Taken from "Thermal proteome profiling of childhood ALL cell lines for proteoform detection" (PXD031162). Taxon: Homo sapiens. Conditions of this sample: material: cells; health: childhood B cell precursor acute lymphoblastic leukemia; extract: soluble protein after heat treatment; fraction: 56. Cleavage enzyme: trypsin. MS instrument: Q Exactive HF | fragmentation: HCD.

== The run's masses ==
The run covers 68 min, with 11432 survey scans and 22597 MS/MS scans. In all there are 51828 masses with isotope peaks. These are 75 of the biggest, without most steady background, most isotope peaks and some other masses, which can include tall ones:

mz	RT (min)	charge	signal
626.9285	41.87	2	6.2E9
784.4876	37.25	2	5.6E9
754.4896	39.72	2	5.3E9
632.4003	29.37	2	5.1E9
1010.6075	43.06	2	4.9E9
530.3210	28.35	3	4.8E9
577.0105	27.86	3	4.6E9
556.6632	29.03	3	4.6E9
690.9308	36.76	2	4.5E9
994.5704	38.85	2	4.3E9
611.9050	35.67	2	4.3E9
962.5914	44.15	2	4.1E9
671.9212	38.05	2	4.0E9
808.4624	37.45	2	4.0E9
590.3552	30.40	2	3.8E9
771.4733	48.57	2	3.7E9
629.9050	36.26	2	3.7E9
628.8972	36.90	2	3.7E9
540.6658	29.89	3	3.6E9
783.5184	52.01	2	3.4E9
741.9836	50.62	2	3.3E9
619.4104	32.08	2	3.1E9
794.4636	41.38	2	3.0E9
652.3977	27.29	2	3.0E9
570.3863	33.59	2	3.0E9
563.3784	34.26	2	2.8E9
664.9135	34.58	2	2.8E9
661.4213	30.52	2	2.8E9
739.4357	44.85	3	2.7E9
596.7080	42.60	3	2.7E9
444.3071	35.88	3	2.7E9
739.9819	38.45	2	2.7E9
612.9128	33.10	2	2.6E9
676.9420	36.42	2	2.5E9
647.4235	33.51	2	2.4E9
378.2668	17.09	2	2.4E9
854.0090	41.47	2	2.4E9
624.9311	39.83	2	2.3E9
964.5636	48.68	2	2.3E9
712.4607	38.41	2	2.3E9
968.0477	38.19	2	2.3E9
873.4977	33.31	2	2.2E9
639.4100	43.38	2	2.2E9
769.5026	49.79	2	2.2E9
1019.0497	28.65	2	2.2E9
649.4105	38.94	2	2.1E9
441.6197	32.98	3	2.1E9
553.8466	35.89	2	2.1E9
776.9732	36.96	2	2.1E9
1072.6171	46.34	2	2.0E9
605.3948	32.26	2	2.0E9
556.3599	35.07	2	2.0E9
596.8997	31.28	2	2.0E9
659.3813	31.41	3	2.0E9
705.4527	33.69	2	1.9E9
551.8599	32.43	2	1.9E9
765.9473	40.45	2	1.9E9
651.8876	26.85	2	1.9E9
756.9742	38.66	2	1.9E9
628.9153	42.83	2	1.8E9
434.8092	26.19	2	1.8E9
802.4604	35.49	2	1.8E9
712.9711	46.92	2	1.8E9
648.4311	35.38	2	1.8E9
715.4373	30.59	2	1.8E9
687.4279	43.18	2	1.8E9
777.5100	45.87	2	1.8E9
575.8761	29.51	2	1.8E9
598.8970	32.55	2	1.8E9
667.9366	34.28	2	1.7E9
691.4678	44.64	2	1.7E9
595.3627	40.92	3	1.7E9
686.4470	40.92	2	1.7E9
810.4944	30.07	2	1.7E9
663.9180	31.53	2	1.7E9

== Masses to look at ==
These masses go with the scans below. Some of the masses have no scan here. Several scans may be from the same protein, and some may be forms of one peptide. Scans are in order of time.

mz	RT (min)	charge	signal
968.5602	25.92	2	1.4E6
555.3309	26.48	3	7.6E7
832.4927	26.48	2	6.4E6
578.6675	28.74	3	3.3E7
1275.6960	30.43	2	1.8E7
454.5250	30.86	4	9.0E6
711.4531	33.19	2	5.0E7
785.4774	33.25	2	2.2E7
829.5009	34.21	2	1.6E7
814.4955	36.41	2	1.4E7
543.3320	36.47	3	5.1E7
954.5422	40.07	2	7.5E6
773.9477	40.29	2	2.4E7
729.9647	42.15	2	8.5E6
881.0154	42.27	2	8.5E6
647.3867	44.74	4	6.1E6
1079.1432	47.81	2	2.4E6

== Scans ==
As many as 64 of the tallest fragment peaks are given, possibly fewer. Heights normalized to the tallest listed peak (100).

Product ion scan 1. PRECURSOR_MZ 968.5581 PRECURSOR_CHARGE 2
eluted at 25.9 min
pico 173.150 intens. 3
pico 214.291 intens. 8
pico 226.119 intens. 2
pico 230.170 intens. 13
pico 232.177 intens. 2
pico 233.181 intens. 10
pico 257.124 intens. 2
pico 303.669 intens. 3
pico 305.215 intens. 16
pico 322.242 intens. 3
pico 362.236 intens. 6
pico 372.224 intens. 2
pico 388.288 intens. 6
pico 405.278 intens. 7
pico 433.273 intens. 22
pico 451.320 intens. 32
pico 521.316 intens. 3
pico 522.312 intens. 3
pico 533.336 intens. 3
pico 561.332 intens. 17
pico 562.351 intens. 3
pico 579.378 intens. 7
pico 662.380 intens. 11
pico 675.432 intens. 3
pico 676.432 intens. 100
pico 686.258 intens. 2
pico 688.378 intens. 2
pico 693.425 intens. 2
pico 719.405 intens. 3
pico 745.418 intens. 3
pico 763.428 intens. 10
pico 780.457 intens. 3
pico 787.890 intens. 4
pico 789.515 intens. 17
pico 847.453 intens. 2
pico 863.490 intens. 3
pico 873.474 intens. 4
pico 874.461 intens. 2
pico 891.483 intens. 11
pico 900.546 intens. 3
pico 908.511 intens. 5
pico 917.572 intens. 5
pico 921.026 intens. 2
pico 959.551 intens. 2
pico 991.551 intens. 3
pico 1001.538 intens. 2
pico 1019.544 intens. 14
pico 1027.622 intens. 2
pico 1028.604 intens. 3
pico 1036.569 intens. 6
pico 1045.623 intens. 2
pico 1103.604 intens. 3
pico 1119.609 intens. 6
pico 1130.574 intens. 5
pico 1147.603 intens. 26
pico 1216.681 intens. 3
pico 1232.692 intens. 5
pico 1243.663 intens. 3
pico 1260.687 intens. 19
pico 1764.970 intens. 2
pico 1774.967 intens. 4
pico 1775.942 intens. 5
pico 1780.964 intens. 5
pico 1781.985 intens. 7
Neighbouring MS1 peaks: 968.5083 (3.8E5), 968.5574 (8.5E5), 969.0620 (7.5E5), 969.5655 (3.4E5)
Sequences that fit:
1) (tmtpro)-QQTTQQQLPQK(tmtpro): 99%
Source protein: Splicing factor 3A subunit 1 (SF3A1, Q15459)
Matched peaks:
- 226.12: internal-PQ
- 257.12: internal-QQ
- 305.22: tag ion
- 405.28: a1
- 433.27: b1
- 451.32: y1
- 533.34: a2
- 561.33: b2
- 562.35: y2-NH3
- 579.38: y2
- 662.38: b3
- 676.43: y3
- 745.42: b4-H2O
- 763.43: b4
- 789.52: y4
- 863.49: a5
- 873.47: b5-H2O
- 874.46: b5-NH3
- 891.48: b5
- 900.55: y5-NH3
- 917.57: y5
- 959.55: prec-H2O^2
- 991.55: a6
- 1001.54: b6-H2O
- 1019.54: b6
- 1028.60: y6-NH3
- 1045.62: y6
- 1119.61: a7
- 1130.57: b7-NH3
- 1147.60: b7
- 1232.69: a8
- 1243.66: b8-NH3
- 1260.69: b8

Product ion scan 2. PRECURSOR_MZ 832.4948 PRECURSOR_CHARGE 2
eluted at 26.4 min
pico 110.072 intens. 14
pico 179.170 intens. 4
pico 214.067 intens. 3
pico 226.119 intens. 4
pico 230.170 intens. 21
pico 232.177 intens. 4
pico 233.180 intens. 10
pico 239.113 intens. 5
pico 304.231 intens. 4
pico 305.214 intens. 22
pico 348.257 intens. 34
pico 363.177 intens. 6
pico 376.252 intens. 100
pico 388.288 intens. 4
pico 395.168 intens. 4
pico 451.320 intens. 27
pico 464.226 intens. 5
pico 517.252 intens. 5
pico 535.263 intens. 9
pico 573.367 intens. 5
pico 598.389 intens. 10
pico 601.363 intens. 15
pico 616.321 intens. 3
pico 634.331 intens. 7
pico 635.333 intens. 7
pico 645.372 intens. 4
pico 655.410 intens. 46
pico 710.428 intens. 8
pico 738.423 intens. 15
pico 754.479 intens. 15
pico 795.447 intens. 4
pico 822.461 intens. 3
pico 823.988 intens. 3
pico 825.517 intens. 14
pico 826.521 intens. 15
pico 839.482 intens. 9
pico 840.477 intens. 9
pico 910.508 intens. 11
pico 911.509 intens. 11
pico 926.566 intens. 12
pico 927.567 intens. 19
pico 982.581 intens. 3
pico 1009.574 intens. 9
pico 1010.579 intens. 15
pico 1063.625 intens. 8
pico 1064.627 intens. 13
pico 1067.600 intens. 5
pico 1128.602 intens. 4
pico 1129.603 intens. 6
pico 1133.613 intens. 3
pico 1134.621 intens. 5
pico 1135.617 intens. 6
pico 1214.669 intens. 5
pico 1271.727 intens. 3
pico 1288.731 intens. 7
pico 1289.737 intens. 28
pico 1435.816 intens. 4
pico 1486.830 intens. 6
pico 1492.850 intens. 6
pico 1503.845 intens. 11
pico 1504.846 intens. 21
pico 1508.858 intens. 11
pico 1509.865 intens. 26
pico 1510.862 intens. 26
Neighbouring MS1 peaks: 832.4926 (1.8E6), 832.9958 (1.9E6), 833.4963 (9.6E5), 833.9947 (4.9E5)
Sequences that fit:
1) (tmtpro)-APQHTAVGFK(tmtpro): 99%
Source protein: 26S proteasome non-ATPase regulatory subunit 3 (PSMD3, O43242)
Matched peaks:
- 110.07: immonium H
- 226.12: internal-PQ
- 239.11: internal-HT
- 305.21: tag ion
- 348.26: a1
- 363.18: internal-PQH
- 376.25: b1
- 451.32: y1
- 464.23: internal-PQHT
- 535.26: internal-PQHTA
- 573.37: a3
- 598.39: y2
- 601.36: b3
- 634.33: internal-PQHTAV
- 655.41: y3
- 710.43: a4
- 738.42: b4
- 754.48: y4
- 823.99: prec-NH3^2
- 825.52: y5
- 826.52: y5+i
- 910.51: b6
- 911.51: b6+i
- 926.57: y6
- 1009.57: b7
- 1063.63: y7
- 1288.73: y9

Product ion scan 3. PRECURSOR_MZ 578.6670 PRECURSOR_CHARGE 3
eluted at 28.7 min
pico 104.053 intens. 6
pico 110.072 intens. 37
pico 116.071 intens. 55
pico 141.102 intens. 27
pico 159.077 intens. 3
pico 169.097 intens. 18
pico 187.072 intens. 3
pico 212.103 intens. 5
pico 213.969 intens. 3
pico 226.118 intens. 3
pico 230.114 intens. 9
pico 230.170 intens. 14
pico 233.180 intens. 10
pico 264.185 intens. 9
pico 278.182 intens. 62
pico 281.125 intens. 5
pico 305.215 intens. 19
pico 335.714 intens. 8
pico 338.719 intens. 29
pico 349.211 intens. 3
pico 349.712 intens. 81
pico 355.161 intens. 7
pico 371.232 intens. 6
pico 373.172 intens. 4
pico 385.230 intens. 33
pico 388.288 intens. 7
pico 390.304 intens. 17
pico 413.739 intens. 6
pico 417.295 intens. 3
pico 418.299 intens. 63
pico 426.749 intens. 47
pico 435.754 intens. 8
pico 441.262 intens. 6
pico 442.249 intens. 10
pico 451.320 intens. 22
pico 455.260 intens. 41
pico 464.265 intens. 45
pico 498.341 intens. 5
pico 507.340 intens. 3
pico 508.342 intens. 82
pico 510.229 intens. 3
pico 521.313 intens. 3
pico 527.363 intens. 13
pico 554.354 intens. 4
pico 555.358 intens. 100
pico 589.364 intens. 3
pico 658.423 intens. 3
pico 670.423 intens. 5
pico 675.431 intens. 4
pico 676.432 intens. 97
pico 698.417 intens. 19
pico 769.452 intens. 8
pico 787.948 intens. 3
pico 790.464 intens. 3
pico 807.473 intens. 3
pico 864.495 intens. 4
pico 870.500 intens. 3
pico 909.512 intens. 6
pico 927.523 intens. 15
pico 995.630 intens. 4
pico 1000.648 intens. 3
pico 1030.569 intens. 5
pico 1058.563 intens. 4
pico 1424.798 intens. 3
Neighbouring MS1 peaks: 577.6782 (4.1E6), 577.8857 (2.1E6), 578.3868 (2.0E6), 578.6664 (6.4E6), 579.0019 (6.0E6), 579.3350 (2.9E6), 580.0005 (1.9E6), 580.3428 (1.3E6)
Sequences that fit:
1) (tmtpro)-IHE(me)ATGMPAGK(tmtpro): 90%
Source protein: Splicing factor 3A subunit 1 (SF3A1, Q15459)
Matched peaks:
- 104.05: immonium M
- 110.07: immonium H
- 141.10: internal-PA-CO
- 159.08: internal-TG
- 169.10: internal-PA
- 212.10: internal-ATG-H2O
- 226.12: internal-PAG
- 230.11: internal-ATG
- 278.18: b2^2
- 281.13: internal-HE(me)
- 305.22: tag ion
- 338.72: y4^2
- 349.71: b3^2
- 373.17: internal-E(me)ATG
- 385.23: b4^2
- 390.30: a1
- 418.30: b1
- 426.75: b5-H2O^2
- 435.75: b5^2
- 451.32: y1
- 455.26: b6-H2O^2
- 464.27: b6^2
- 508.34: y2
- 527.36: a2
- 555.36: b2
- 658.42: y4-H2O
- 670.42: a3
- 676.43: y4
- 698.42: b3
- 769.45: b4
- 807.47: y5
- 864.50: y6
- 870.50: b5
- 909.51: b6-H2O
- 927.52: b6
- 1030.57: a7
- 1058.56: b7

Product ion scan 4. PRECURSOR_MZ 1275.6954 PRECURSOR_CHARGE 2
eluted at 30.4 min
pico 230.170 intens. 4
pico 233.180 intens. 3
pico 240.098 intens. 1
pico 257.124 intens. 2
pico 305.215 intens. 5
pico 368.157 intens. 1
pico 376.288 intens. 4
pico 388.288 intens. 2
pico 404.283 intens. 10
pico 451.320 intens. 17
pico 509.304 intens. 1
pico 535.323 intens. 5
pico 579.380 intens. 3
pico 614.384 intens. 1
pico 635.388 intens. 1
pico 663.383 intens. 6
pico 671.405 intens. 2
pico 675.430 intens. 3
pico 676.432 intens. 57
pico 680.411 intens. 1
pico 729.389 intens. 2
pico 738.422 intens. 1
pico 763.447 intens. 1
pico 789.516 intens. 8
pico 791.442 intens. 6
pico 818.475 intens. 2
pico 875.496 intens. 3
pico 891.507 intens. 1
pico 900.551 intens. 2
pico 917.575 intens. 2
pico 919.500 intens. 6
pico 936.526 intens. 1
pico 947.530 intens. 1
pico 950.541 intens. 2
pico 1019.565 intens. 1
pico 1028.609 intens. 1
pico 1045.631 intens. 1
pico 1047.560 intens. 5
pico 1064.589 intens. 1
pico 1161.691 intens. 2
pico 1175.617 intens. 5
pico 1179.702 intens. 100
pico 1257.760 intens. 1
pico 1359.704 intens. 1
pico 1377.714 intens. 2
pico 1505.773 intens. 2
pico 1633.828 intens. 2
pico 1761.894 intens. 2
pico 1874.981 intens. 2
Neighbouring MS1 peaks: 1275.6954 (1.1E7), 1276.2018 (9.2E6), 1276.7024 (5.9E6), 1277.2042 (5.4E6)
Compared with scan 1, this peptide measures about 614.27 Da heavier. Shared peaks include scan 1's y1, y2, y3, y4, y5 and y6. Moved by the same mass: that scan's b1 to 1047.56 (b6 here), b2 to 1175.62 (b7 here), b4 to 1377.71 (b9 here), b5 to 1505.77 (b10 here), b6 to 1633.83 (b11 here).
Sequences that fit:
1) (tmtpro)-VMQQQQQTTQQQLPQK(tmtpro): 90%
Source protein: Splicing factor 3A subunit 1 (SF3A1, Q15459)
Matched peaks:
- 257.12: internal-QQ
- 305.22: tag ion
- 376.29: a1
- 404.28: b1
- 451.32: y1
- 535.32: b2
- 579.38: y2
- 635.39: a3
- 663.38: b3
- 676.43: y3
- 763.45: a4
- 789.52: y4
- 791.44: b4
- 891.51: a5
- 900.55: y5-NH3
- 917.58: y5
- 919.50: b5
- 1019.57: a6
- 1028.61: y6-NH3
- 1045.63: y6
- 1047.56: b6
- 1175.62: b7
- 1359.70: b9-H2O
- 1377.71: b9
- 1505.77: b10
- 1633.83: b11
- 1761.89: b12
- 1874.98: b13

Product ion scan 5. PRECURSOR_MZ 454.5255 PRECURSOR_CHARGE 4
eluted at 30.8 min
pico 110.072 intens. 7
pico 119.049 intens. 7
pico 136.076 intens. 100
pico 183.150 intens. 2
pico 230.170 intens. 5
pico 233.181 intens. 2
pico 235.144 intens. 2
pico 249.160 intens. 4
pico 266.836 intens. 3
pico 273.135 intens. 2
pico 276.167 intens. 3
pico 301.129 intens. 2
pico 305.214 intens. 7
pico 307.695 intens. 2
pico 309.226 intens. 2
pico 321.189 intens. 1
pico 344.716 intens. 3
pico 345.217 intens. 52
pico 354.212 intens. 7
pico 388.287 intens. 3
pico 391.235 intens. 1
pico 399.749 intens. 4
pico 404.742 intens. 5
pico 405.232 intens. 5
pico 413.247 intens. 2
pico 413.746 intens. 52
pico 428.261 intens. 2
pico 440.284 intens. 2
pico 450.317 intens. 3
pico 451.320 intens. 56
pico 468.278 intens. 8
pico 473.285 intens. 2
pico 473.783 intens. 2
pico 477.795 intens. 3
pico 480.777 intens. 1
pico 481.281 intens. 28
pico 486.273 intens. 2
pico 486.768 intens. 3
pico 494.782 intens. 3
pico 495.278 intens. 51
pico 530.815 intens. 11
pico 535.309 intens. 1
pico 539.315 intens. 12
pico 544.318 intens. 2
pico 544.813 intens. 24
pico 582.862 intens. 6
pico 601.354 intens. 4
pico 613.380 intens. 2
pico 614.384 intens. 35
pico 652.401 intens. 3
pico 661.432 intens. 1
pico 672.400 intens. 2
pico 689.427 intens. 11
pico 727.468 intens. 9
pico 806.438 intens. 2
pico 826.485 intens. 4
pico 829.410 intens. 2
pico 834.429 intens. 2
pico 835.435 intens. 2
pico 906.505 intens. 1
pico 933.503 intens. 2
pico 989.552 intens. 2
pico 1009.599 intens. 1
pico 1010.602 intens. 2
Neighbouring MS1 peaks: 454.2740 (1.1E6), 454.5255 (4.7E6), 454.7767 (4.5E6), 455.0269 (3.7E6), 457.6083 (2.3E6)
Sequences that fit:
1) (tmtpro)-RLN(deam)HYVLYK(tmtpro): 98%
Source protein: 26S proteasome non-ATPase regulatory subunit 3 (PSMD3, O43242)
Matched peaks:
- 110.07: immonium H
- 136.08: immonium Y
- 273.14: internal-HY-CO
- 276.17: b4^3
- 301.13: internal-HY
- 305.21: tag ion
- 307.70: y2^2
- 345.22: b3^2
- 404.74: b4-H2O^2
- 405.23: b4-NH3^2
- 413.75: b4^2
- 451.32: y1
- 486.27: b5-H2O^2
- 486.77: b5-NH3^2
- 495.28: b5^2
- 544.81: b6^2
- 601.35: b7^2
- 614.38: y2
- 661.43: a3
- 672.40: b3-NH3
- 689.43: b3
- 727.47: y3
- 826.49: b4
- 989.55: b5

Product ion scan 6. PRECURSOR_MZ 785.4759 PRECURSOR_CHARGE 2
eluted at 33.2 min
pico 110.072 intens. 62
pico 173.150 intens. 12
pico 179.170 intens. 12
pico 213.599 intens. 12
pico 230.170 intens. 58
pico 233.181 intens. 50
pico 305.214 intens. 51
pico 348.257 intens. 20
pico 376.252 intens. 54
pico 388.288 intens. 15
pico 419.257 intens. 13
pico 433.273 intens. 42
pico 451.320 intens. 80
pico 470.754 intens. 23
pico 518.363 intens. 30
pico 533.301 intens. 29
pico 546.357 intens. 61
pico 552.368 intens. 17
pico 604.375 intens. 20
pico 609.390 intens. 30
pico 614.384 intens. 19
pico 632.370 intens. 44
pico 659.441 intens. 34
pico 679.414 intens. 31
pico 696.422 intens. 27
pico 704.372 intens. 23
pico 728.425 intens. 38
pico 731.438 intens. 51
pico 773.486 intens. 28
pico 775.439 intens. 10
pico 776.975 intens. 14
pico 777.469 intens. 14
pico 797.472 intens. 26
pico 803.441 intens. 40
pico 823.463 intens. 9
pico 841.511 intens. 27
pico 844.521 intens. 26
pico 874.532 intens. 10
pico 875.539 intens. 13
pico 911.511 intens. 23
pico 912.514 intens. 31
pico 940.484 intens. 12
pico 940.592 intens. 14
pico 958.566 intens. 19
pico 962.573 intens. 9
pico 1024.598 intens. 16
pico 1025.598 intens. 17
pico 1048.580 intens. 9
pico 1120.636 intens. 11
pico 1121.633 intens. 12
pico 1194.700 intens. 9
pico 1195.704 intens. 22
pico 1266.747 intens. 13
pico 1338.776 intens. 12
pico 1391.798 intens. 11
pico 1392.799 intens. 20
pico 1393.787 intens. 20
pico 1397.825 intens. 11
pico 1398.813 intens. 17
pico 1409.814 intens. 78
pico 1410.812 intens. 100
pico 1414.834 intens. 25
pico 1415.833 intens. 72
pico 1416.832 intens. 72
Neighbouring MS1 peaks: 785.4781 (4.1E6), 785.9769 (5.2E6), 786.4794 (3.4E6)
Sequences that fit:
1) (tmtpro)-AGLLNTSGTK(tmtpro): 99%
Source protein: Protein VAC14 homolog (VAC14, Q08AM6)
Matched peaks:
- 305.21: tag ion
- 348.26: a1
- 376.25: b1
- 433.27: b2
- 451.32: y1
- 518.36: a3
- 546.36: b3
- 552.37: y2
- 609.39: y3
- 659.44: b4
- 696.42: y4
- 773.49: b5
- 797.47: y5
- 874.53: b6
- 911.51: y6
- 1024.60: y7
- 1025.60: y7+i
- 1194.70: y9

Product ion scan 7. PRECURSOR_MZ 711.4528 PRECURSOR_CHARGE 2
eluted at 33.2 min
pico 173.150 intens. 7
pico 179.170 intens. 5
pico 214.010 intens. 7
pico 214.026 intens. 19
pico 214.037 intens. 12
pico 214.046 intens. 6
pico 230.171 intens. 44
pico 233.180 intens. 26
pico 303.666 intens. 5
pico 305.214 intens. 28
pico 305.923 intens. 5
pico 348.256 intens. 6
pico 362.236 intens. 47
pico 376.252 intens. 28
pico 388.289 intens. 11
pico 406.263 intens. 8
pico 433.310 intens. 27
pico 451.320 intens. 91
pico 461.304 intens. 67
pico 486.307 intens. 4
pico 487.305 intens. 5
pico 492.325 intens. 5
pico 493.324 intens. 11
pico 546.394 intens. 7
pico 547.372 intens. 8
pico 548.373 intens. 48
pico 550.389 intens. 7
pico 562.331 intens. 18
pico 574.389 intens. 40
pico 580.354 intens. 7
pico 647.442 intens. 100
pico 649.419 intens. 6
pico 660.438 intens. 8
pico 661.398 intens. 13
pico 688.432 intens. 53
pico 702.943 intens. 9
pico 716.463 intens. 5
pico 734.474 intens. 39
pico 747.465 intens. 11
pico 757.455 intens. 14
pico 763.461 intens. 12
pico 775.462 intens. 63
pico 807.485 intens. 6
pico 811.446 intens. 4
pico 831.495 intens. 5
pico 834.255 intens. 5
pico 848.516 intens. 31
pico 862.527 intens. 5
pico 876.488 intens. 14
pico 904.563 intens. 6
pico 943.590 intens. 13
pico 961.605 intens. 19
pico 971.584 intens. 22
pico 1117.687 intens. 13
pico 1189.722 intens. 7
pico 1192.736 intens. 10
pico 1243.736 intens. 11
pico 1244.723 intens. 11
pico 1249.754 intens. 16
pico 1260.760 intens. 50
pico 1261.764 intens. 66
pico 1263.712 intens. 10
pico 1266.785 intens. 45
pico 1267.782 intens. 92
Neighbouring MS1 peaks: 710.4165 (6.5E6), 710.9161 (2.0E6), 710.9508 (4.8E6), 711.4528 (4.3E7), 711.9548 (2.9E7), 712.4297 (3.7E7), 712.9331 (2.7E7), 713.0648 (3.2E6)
Sequences that fit:
1) (tmtpro)-GVLNSPVK(tmtpro): 99%
Source protein: Protein transport protein Sec24C (SEC24C, P53992)
Matched peaks:
- 305.21: tag ion
- 362.24: b1
- 433.31: a2
- 451.32: y1
- 461.30: b2
- 546.39: a3
- 550.39: y2
- 574.39: b3
- 647.44: y3
- 660.44: a4
- 688.43: b4
- 702.94: prec-NH3^2
- 716.46: y4-H2O
- 734.47: y4
- 747.47: a5
- 757.46: b5-H2O
- 775.46: b5
- 831.50: y5-NH3
- 848.52: y5
- 943.59: y6-H2O
- 961.61: y6
- 971.58: b7

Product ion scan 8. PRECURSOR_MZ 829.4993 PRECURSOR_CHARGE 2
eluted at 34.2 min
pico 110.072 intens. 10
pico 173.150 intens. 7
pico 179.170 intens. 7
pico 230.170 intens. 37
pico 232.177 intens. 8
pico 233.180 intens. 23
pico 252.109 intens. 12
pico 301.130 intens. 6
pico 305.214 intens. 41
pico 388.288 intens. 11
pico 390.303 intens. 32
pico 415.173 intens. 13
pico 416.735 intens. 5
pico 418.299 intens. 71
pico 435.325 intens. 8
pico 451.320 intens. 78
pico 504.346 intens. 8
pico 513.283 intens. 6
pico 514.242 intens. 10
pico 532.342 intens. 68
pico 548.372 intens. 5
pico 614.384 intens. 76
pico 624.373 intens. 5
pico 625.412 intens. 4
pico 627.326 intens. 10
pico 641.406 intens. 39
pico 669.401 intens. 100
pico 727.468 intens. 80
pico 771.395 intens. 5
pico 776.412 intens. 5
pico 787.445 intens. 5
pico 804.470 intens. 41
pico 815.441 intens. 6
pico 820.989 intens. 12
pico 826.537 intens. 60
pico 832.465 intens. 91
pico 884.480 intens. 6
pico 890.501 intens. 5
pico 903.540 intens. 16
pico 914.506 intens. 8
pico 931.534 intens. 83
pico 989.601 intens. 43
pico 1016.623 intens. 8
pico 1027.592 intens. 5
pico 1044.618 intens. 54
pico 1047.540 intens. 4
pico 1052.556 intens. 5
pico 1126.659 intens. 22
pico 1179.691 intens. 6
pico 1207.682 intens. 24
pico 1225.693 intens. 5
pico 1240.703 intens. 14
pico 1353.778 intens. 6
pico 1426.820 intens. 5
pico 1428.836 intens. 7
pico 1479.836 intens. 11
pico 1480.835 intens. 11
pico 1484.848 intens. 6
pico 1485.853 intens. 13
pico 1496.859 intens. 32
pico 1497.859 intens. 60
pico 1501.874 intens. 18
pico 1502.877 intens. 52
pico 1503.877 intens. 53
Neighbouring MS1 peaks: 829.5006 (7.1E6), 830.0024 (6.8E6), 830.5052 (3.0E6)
Compared with scan 5, the neutral mass is about 157.09 Da lighter. Shared peaks include scan 5's y1, y2 and y3. Moved by the same mass, divided by the ion's charge: that scan's b3 to 532.34 (b2 here), b4 to 669.40 (b3 here), b5 to 832.47 (b4 here), b5^2 to 416.74 (b4^2 here).
Sequences that fit:
1) (tmtpro)-LNHYVLYK(tmtpro): 99%
Source protein: 26S proteasome non-ATPase regulatory subunit 3 (PSMD3, O43242)
Matched peaks:
- 110.07: immonium H
- 252.11: internal-NH
- 301.13: internal-HY
- 305.21: tag ion
- 390.30: a1
- 415.17: internal-NHY
- 416.74: b4^2
- 418.30: b1
- 451.32: y1
- 504.35: a2
- 513.28: internal-HYVL
- 514.24: internal-NHYV
- 532.34: b2
- 614.38: y2
- 641.41: a3
- 669.40: b3
- 727.47: y3
- 804.47: a4
- 815.44: b4-NH3
- 820.99: prec-NH3^2
- 826.54: y4
- 832.47: b4
- 903.54: a5
- 914.51: b5-NH3
- 931.53: b5
- 989.60: y5
- 1016.62: a6
- 1027.59: b6-NH3
- 1044.62: b6
- 1126.66: y6
- 1179.69: a7
- 1207.68: b7
- 1240.70: y7

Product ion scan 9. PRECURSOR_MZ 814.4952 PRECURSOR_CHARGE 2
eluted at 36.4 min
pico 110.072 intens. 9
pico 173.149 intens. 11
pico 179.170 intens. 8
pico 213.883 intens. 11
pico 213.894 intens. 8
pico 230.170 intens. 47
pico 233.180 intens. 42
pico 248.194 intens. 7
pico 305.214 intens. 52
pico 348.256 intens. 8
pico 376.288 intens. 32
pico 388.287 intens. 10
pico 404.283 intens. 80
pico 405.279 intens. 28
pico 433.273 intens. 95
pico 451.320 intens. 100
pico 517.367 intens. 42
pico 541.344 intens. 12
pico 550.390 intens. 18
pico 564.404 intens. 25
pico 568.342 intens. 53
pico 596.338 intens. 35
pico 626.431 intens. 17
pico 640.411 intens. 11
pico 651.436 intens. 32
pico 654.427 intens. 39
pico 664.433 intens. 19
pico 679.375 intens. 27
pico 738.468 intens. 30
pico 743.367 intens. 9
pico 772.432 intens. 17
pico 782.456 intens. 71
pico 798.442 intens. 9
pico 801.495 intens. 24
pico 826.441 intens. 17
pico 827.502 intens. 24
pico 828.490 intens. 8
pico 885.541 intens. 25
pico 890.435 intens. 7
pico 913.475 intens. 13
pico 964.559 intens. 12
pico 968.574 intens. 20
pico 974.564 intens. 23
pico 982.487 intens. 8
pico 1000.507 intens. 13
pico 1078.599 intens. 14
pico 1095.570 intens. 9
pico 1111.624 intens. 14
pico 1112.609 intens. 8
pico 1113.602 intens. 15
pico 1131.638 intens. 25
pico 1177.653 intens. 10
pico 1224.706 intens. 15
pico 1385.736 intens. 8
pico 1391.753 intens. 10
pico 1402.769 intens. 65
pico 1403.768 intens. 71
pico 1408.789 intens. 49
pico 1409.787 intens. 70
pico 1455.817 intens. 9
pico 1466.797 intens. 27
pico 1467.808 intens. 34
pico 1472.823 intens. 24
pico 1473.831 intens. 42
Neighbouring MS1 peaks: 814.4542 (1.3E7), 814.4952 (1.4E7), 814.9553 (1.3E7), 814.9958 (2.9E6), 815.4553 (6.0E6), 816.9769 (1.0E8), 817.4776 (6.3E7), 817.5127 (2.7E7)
Sequences that fit:
1) (tmtpro)-VLHFYNVK(tmtpro): 99%
Source protein: Protein transport protein Sec24C (SEC24C, P53992)
Matched peaks:
- 110.07: immonium H
- 305.21: tag ion
- 376.29: a1
- 404.28: b1
- 451.32: y1
- 517.37: b2
- 550.39: y2
- 626.43: a3
- 654.43: b3
- 664.43: y3
- 801.50: b4
- 827.50: y4
- 964.56: b5
- 974.56: y5
- 1078.60: b6
- 1111.62: y6
- 1224.71: y7
Probably co-isolated: (tmtpro)-QYM(ox)FSSLK(tmtpro) [z=2] - y2 564.40, b2 596.34, y3 651.44, y4 738.47, y5 885.54, b4 890.44

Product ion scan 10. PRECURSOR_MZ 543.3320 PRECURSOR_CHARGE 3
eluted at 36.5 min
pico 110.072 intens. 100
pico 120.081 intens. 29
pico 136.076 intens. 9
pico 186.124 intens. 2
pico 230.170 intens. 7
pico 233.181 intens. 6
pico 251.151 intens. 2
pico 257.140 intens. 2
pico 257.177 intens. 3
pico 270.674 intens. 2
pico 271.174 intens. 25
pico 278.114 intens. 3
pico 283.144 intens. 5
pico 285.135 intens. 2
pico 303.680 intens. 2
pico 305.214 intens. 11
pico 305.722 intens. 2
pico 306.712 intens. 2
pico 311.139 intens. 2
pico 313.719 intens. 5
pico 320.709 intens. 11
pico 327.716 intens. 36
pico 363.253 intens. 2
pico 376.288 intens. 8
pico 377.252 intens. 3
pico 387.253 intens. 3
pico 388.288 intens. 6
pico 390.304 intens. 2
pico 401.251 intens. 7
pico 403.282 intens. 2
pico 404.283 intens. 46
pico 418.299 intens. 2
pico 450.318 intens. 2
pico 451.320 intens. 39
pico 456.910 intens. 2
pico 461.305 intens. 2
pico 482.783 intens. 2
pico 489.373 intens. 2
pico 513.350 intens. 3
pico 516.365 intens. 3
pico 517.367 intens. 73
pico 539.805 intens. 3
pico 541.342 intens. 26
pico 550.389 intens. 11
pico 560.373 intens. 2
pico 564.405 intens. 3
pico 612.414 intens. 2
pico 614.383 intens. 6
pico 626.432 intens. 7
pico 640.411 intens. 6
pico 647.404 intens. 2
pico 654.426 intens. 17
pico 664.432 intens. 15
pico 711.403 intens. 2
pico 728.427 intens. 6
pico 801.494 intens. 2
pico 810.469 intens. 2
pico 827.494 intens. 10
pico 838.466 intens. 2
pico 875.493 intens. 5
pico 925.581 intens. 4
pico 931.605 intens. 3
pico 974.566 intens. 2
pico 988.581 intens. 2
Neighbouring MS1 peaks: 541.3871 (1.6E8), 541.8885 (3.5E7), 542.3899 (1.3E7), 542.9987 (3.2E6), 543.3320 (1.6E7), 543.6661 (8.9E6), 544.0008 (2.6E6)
Same neutral mass as scan 9, in a different charge state and at about the same time. Recurring here: scan 9's b2, b3, b4, y1, y2, y3, y4 and y5.
Sequences that fit:
1) (tmtpro)-VLHFYNVK(tmtpro): 99%
Source protein: Protein transport protein Sec24C (SEC24C, P53992)
Matched peaks:
- 110.07: immonium H
- 120.08: immonium F
- 136.08: immonium Y
- 251.15: internal-LH
- 257.14: internal-HF-CO
- 278.11: internal-YN
- 283.14: internal-FY-CO
- 285.14: internal-HF
- 305.21: tag ion
- 311.14: internal-FY
- 327.72: b3^2
- 376.29: a1
- 401.25: b4^2
- 404.28: b1
- 451.32: y1
- 482.78: b5^2
- 489.37: a2
- 517.37: b2
- 539.81: b6^2
- 550.39: y2
- 626.43: a3
- 647.40: y3-NH3
- 654.43: b3
- 664.43: y3
- 801.49: b4
- 810.47: y4-NH3
- 827.49: y4
- 974.57: y5

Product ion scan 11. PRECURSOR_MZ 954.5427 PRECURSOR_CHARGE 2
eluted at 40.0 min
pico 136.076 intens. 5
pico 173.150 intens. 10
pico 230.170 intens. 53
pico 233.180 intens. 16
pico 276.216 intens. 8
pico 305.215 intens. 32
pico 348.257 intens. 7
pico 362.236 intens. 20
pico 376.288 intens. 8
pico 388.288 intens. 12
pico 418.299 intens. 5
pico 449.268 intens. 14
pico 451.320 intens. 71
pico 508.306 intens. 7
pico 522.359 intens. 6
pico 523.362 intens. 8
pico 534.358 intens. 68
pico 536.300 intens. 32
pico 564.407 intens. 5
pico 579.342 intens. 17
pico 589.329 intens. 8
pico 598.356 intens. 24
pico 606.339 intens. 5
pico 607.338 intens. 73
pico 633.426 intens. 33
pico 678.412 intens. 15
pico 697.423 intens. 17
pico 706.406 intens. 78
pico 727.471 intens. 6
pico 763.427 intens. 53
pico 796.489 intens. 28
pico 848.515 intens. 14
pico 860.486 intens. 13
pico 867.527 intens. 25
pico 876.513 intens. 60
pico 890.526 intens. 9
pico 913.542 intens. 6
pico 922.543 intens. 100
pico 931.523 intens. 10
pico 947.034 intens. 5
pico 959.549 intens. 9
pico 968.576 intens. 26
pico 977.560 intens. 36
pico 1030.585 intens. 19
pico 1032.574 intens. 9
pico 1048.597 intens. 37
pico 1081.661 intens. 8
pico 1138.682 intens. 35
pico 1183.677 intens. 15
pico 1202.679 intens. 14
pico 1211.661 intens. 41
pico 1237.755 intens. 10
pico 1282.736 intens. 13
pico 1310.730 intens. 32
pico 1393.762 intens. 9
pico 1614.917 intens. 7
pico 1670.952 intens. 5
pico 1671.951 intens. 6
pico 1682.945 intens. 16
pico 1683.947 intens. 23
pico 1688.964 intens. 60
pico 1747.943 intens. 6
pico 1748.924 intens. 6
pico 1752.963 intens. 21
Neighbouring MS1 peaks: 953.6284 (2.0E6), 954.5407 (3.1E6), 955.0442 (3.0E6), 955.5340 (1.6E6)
Sequences that fit:
1) (tmtpro)-GSSAVGLTAYVM(ox)K(tmtpro): 99%
Source protein: DNA replication licensing factor MCM4 (MCM4, P33991)
Matched peaks:
- 136.08: immonium Y
- 305.22: tag ion
- 362.24: b1
- 449.27: b2
- 451.32: y1
- 508.31: a3
- 534.36: y2-CH4SO
- 536.30: b3
- 579.34: a4
- 589.33: b4-H2O
- 598.36: y2
- 607.34: b4
- 633.43: y3-CH4SO
- 678.41: a5
- 697.42: y3
- 706.41: b5
- 763.43: b6
- 796.49: y4-CH4SO
- 848.52: a7
- 860.49: y4
- 867.53: y5-CH4SO
- 876.51: b7
- 922.54: prec-CH4SO^2
- 931.52: y5
- 959.55: b8-H2O
- 968.58: y6-CH4SO
- 977.56: b8
- 1030.59: b9-H2O
- 1032.57: y6
- 1048.60: b9
- 1081.66: y7-CH4SO
- 1138.68: y8-CH4SO
- 1202.68: y8
- 1211.66: b10
- 1237.76: y9-CH4SO
- 1282.74: a11
- 1310.73: b11
- 1393.76: b12-CH4SO

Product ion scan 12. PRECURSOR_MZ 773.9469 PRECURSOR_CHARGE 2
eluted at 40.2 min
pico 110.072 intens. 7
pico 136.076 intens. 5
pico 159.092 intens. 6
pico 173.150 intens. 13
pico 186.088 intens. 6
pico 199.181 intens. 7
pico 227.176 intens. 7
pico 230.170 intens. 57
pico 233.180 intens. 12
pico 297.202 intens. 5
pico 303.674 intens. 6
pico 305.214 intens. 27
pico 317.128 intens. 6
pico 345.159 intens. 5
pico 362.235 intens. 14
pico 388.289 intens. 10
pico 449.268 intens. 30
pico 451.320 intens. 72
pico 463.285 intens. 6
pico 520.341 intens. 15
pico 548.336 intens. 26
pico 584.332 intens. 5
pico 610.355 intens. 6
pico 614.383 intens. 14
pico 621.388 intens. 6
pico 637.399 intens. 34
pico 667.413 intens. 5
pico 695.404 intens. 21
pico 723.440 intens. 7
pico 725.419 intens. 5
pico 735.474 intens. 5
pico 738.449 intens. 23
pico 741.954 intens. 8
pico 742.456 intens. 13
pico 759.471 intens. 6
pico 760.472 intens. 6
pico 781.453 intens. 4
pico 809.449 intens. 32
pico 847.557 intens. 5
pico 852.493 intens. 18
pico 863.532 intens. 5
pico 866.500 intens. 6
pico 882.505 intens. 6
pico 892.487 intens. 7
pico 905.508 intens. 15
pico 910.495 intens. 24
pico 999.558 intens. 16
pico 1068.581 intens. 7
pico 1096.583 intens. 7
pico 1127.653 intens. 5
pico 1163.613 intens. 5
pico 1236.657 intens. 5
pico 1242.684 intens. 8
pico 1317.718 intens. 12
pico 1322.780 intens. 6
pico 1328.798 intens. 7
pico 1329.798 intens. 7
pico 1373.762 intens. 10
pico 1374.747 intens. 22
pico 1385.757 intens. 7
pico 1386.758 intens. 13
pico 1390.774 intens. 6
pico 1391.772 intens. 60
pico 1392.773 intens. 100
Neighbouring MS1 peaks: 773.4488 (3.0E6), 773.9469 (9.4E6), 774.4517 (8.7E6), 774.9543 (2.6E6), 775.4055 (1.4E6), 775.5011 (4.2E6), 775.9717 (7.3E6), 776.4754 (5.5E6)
Sequences that fit:
1) (tmtpro)-GSVFNTWK(tmtpro): 99%
Source protein: Pleckstrin (PLEK, P08567)
Matched peaks:
- 159.09: immonium W
- 305.21: tag ion
- 362.24: b1
- 449.27: b2
- 451.32: y1
- 520.34: a3
- 548.34: b3
- 584.33: y7-H2O^2
- 637.40: y2
- 667.41: a4
- 695.40: b4
- 738.45: y3
- 781.45: a5
- 809.45: b5
- 852.49: y4
- 882.51: a6
- 892.49: b6-H2O
- 910.50: b6
- 999.56: y5
- 1068.58: a7
- 1096.58: b7

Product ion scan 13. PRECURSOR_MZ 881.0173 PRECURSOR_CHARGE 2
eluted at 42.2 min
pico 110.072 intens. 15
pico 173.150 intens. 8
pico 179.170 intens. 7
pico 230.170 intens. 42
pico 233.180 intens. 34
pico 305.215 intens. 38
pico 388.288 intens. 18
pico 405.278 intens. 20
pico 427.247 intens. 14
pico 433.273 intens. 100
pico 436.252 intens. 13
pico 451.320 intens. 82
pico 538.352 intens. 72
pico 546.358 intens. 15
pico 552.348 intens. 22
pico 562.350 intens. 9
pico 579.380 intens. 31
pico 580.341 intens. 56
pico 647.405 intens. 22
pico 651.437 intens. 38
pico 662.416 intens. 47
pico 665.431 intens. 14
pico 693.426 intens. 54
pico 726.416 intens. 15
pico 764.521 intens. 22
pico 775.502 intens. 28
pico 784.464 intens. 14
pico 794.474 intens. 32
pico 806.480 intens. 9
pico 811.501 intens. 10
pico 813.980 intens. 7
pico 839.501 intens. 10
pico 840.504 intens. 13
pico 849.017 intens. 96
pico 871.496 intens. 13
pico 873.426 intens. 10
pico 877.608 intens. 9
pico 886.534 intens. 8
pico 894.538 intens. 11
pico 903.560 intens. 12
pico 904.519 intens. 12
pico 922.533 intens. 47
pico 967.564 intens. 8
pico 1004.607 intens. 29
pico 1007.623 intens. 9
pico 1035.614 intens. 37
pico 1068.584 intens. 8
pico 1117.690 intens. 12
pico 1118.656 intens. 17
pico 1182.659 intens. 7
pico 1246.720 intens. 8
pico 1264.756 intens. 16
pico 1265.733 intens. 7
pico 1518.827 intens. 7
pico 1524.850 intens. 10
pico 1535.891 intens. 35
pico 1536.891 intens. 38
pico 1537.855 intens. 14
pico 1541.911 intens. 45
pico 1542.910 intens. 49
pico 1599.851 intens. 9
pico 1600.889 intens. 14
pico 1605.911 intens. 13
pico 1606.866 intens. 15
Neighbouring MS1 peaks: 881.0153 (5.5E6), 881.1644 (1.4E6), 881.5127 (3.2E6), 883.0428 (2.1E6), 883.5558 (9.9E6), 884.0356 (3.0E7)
Sequences that fit:
1) (tmtpro)-QFLTQLM(ox)QK(tmtpro): 99%
Source protein: Splicing factor 3A subunit 1 (SF3A1, Q15459)
Matched peaks:
- 305.22: tag ion
- 405.28: a1
- 433.27: b1
- 451.32: y1
- 552.35: a2
- 562.35: y2-NH3
- 579.38: y2
- 580.34: b2
- 662.42: y3-CH4SO
- 665.43: a3
- 693.43: b3
- 726.42: y3
- 775.50: y4-CH4SO
- 794.47: b4
- 839.50: y4
- 849.02: prec-CH4SO^2
- 894.54: a5
- 903.56: y5-CH4SO
- 904.52: b5-H2O
- 922.53: b5
- 967.56: y5
- 1004.61: y6-CH4SO
- 1007.62: a6
- 1035.61: b6
- 1117.69: y7-CH4SO
- 1118.66: b7-CH4SO
- 1182.66: b7
- 1246.72: b8-CH4SO
- 1264.76: y8-CH4SO

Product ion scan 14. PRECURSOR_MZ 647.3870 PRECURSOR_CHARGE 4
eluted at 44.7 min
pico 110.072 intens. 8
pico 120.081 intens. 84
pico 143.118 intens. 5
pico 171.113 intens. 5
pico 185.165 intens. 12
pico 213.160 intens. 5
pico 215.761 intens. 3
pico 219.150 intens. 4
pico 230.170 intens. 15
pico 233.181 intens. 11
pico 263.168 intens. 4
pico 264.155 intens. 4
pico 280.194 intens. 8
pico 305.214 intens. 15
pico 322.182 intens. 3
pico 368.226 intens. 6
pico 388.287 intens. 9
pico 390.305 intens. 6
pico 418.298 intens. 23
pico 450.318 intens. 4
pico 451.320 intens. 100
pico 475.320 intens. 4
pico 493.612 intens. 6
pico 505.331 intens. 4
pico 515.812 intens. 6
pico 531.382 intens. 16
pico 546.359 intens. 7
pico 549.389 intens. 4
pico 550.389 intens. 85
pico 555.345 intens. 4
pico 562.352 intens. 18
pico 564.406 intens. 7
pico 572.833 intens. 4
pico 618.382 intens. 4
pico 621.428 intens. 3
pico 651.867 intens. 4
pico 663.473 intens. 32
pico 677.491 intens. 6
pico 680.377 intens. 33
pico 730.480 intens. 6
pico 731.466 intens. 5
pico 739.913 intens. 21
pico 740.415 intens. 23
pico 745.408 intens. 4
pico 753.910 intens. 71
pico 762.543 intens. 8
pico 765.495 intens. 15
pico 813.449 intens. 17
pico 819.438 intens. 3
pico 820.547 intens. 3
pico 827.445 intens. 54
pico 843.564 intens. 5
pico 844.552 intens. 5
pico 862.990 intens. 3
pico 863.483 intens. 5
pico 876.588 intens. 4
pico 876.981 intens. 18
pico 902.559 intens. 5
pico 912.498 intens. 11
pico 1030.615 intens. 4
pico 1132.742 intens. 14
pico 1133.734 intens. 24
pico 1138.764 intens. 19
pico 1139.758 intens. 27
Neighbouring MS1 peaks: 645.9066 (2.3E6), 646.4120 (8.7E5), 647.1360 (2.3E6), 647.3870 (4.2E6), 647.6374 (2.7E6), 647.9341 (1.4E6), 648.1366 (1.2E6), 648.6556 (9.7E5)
Sequences that fit:
1) (tmtpro)-ILPHHQNTGGFFVAVLVK(tmtpro) via the M+1 peak: 99%
Source protein: RNA cytosine C(5)-methyltransferase NSUN2 (NSUN2, Q08J23)
Matched peaks:
- 110.07: immonium H
- 120.08: immonium F
- 143.12: internal-VA-CO
- 171.11: internal-VA
- 185.17: internal-VL-CO
- 213.16: internal-VL
- 305.21: tag ion
- 390.31: a1
- 418.30: b1
- 451.32: y1
- 515.81: b6^2
- 531.38: b2
- 550.39: y2
- 572.83: b7^2
- 651.87: b9^2
- 663.47: y3
- 680.38: b10^2
- 753.91: b11^2
- 762.54: y4
- 765.50: b4
- 827.45: b12^2
- 876.98: b13^2
- 902.56: b5
- 912.50: b14^2
- 1030.62: b6

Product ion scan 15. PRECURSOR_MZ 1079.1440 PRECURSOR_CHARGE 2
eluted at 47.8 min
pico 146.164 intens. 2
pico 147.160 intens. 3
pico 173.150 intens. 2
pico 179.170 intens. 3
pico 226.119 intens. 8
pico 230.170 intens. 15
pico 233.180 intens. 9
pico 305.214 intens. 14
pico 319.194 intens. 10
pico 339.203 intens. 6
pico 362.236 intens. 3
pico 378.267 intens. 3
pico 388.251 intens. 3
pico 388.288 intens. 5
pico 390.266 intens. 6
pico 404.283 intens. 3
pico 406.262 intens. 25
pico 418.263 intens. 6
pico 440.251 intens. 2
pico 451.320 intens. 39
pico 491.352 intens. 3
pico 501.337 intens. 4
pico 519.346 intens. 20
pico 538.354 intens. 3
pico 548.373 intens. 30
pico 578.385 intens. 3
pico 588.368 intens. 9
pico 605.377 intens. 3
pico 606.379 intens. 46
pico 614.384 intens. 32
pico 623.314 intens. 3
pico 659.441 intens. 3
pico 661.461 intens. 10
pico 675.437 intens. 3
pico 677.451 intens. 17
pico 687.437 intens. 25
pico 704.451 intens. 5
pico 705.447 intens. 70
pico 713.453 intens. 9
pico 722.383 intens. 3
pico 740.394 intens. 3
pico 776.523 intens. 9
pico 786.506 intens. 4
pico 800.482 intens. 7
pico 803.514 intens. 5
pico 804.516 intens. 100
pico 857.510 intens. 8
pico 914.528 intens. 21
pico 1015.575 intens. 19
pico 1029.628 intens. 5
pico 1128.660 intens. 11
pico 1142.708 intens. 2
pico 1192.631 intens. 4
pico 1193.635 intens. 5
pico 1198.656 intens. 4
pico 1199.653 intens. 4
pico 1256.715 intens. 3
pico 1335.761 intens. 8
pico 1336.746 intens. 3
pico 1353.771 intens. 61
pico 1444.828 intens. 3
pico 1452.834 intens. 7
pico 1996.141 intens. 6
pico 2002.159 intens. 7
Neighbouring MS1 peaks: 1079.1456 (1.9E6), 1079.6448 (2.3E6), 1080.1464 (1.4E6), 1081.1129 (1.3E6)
Sequences that fit:
1) (tmtpro)-TLSVVPQLTGGSVYK(tmtpro): 99%
Source protein: Protein transport protein Sec24C (SEC24C, P53992)
Matched peaks:
- 226.12: internal-PQ
- 305.21: tag ion
- 339.20: internal-PQL
- 378.27: a1
- 406.26: b1
- 440.25: internal-PQLT
- 451.32: y1
- 491.35: a2
- 501.34: b2-H2O
- 519.35: b2
- 578.39: a3
- 588.37: b3-H2O
- 606.38: b3
- 614.38: y2
- 677.45: a4
- 687.44: b4-H2O
- 705.45: b4
- 713.45: y3
- 776.52: a5
- 786.51: b5-H2O
- 800.48: y4
- 804.52: b5
- 857.51: y5
- 914.53: y6
- 1015.58: y7
- 1029.63: b7
- 1128.66: y8
- 1142.71: b8
- 1256.72: y9
- 1335.76: y10-H2O
- 1336.75: y10-NH3
- 1353.77: y10
- 1444.83: b12
- 1452.83: y11

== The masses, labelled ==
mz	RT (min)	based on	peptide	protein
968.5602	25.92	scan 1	(tmtpro)-QQTTQQQLPQK(tmtpro)	SF3A1
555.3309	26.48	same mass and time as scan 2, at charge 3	(tmtpro)-APQHTAVGFK(tmtpro)	PSMD3
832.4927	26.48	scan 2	(tmtpro)-APQHTAVGFK(tmtpro)	PSMD3
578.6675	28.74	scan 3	(tmtpro)-IHE(me)ATGMPAGK(tmtpro)	SF3A1
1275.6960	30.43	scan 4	(tmtpro)-VMQQQQQTTQQQLPQK(tmtpro)	SF3A1
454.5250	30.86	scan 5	(tmtpro)-RLN(deam)HYVLYK(tmtpro)	PSMD3
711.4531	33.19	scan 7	(tmtpro)-GVLNSPVK(tmtpro)	SEC24C
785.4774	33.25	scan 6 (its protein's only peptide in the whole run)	(tmtpro)-AGLLNTSGTK(tmtpro)	VAC14 (rests on one peptide)
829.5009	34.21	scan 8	(tmtpro)-LNHYVLYK(tmtpro)	PSMD3
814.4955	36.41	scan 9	(tmtpro)-VLHFYNVK(tmtpro)	SEC24C
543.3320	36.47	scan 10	(tmtpro)-VLHFYNVK(tmtpro)	SEC24C
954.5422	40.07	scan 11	(tmtpro)-GSSAVGLTAYVM(ox)K(tmtpro)	MCM4
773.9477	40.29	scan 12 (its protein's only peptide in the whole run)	(tmtpro)-GSVFNTWK(tmtpro)	PLEK (rests on one peptide)
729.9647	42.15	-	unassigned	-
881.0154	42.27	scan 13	(tmtpro)-QFLTQLM(ox)QK(tmtpro)	SF3A1
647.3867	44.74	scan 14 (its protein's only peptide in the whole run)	(tmtpro)-ILPHHQNTGGFFVAVLVK(tmtpro) via the M+1 peak	NSUN2 (rests on one peptide)
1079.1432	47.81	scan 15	(tmtpro)-TLSVVPQLTGGSVYK(tmtpro)	SEC24C

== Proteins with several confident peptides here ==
- Scans 1, 3, 4 and 13: 4 peptides of Splicing factor 3A subunit 1 (SF3A1, Q15459). These scans cover residues 116-131, 180-188 and 744-754 of its 793 residues.
- Scans 2, 5 and 8: 3 peptides of 26S proteasome non-ATPase regulatory subunit 3 (PSMD3, O43242). These scans cover residues 107-115 and 316-325 of its 534 residues.
- Scans 7, 9, 10 and 15: 3 peptides of Protein transport protein Sec24C (SEC24C, P53992). These scans cover residues 555-562, 708-722 and 858-865 of its 1094 residues.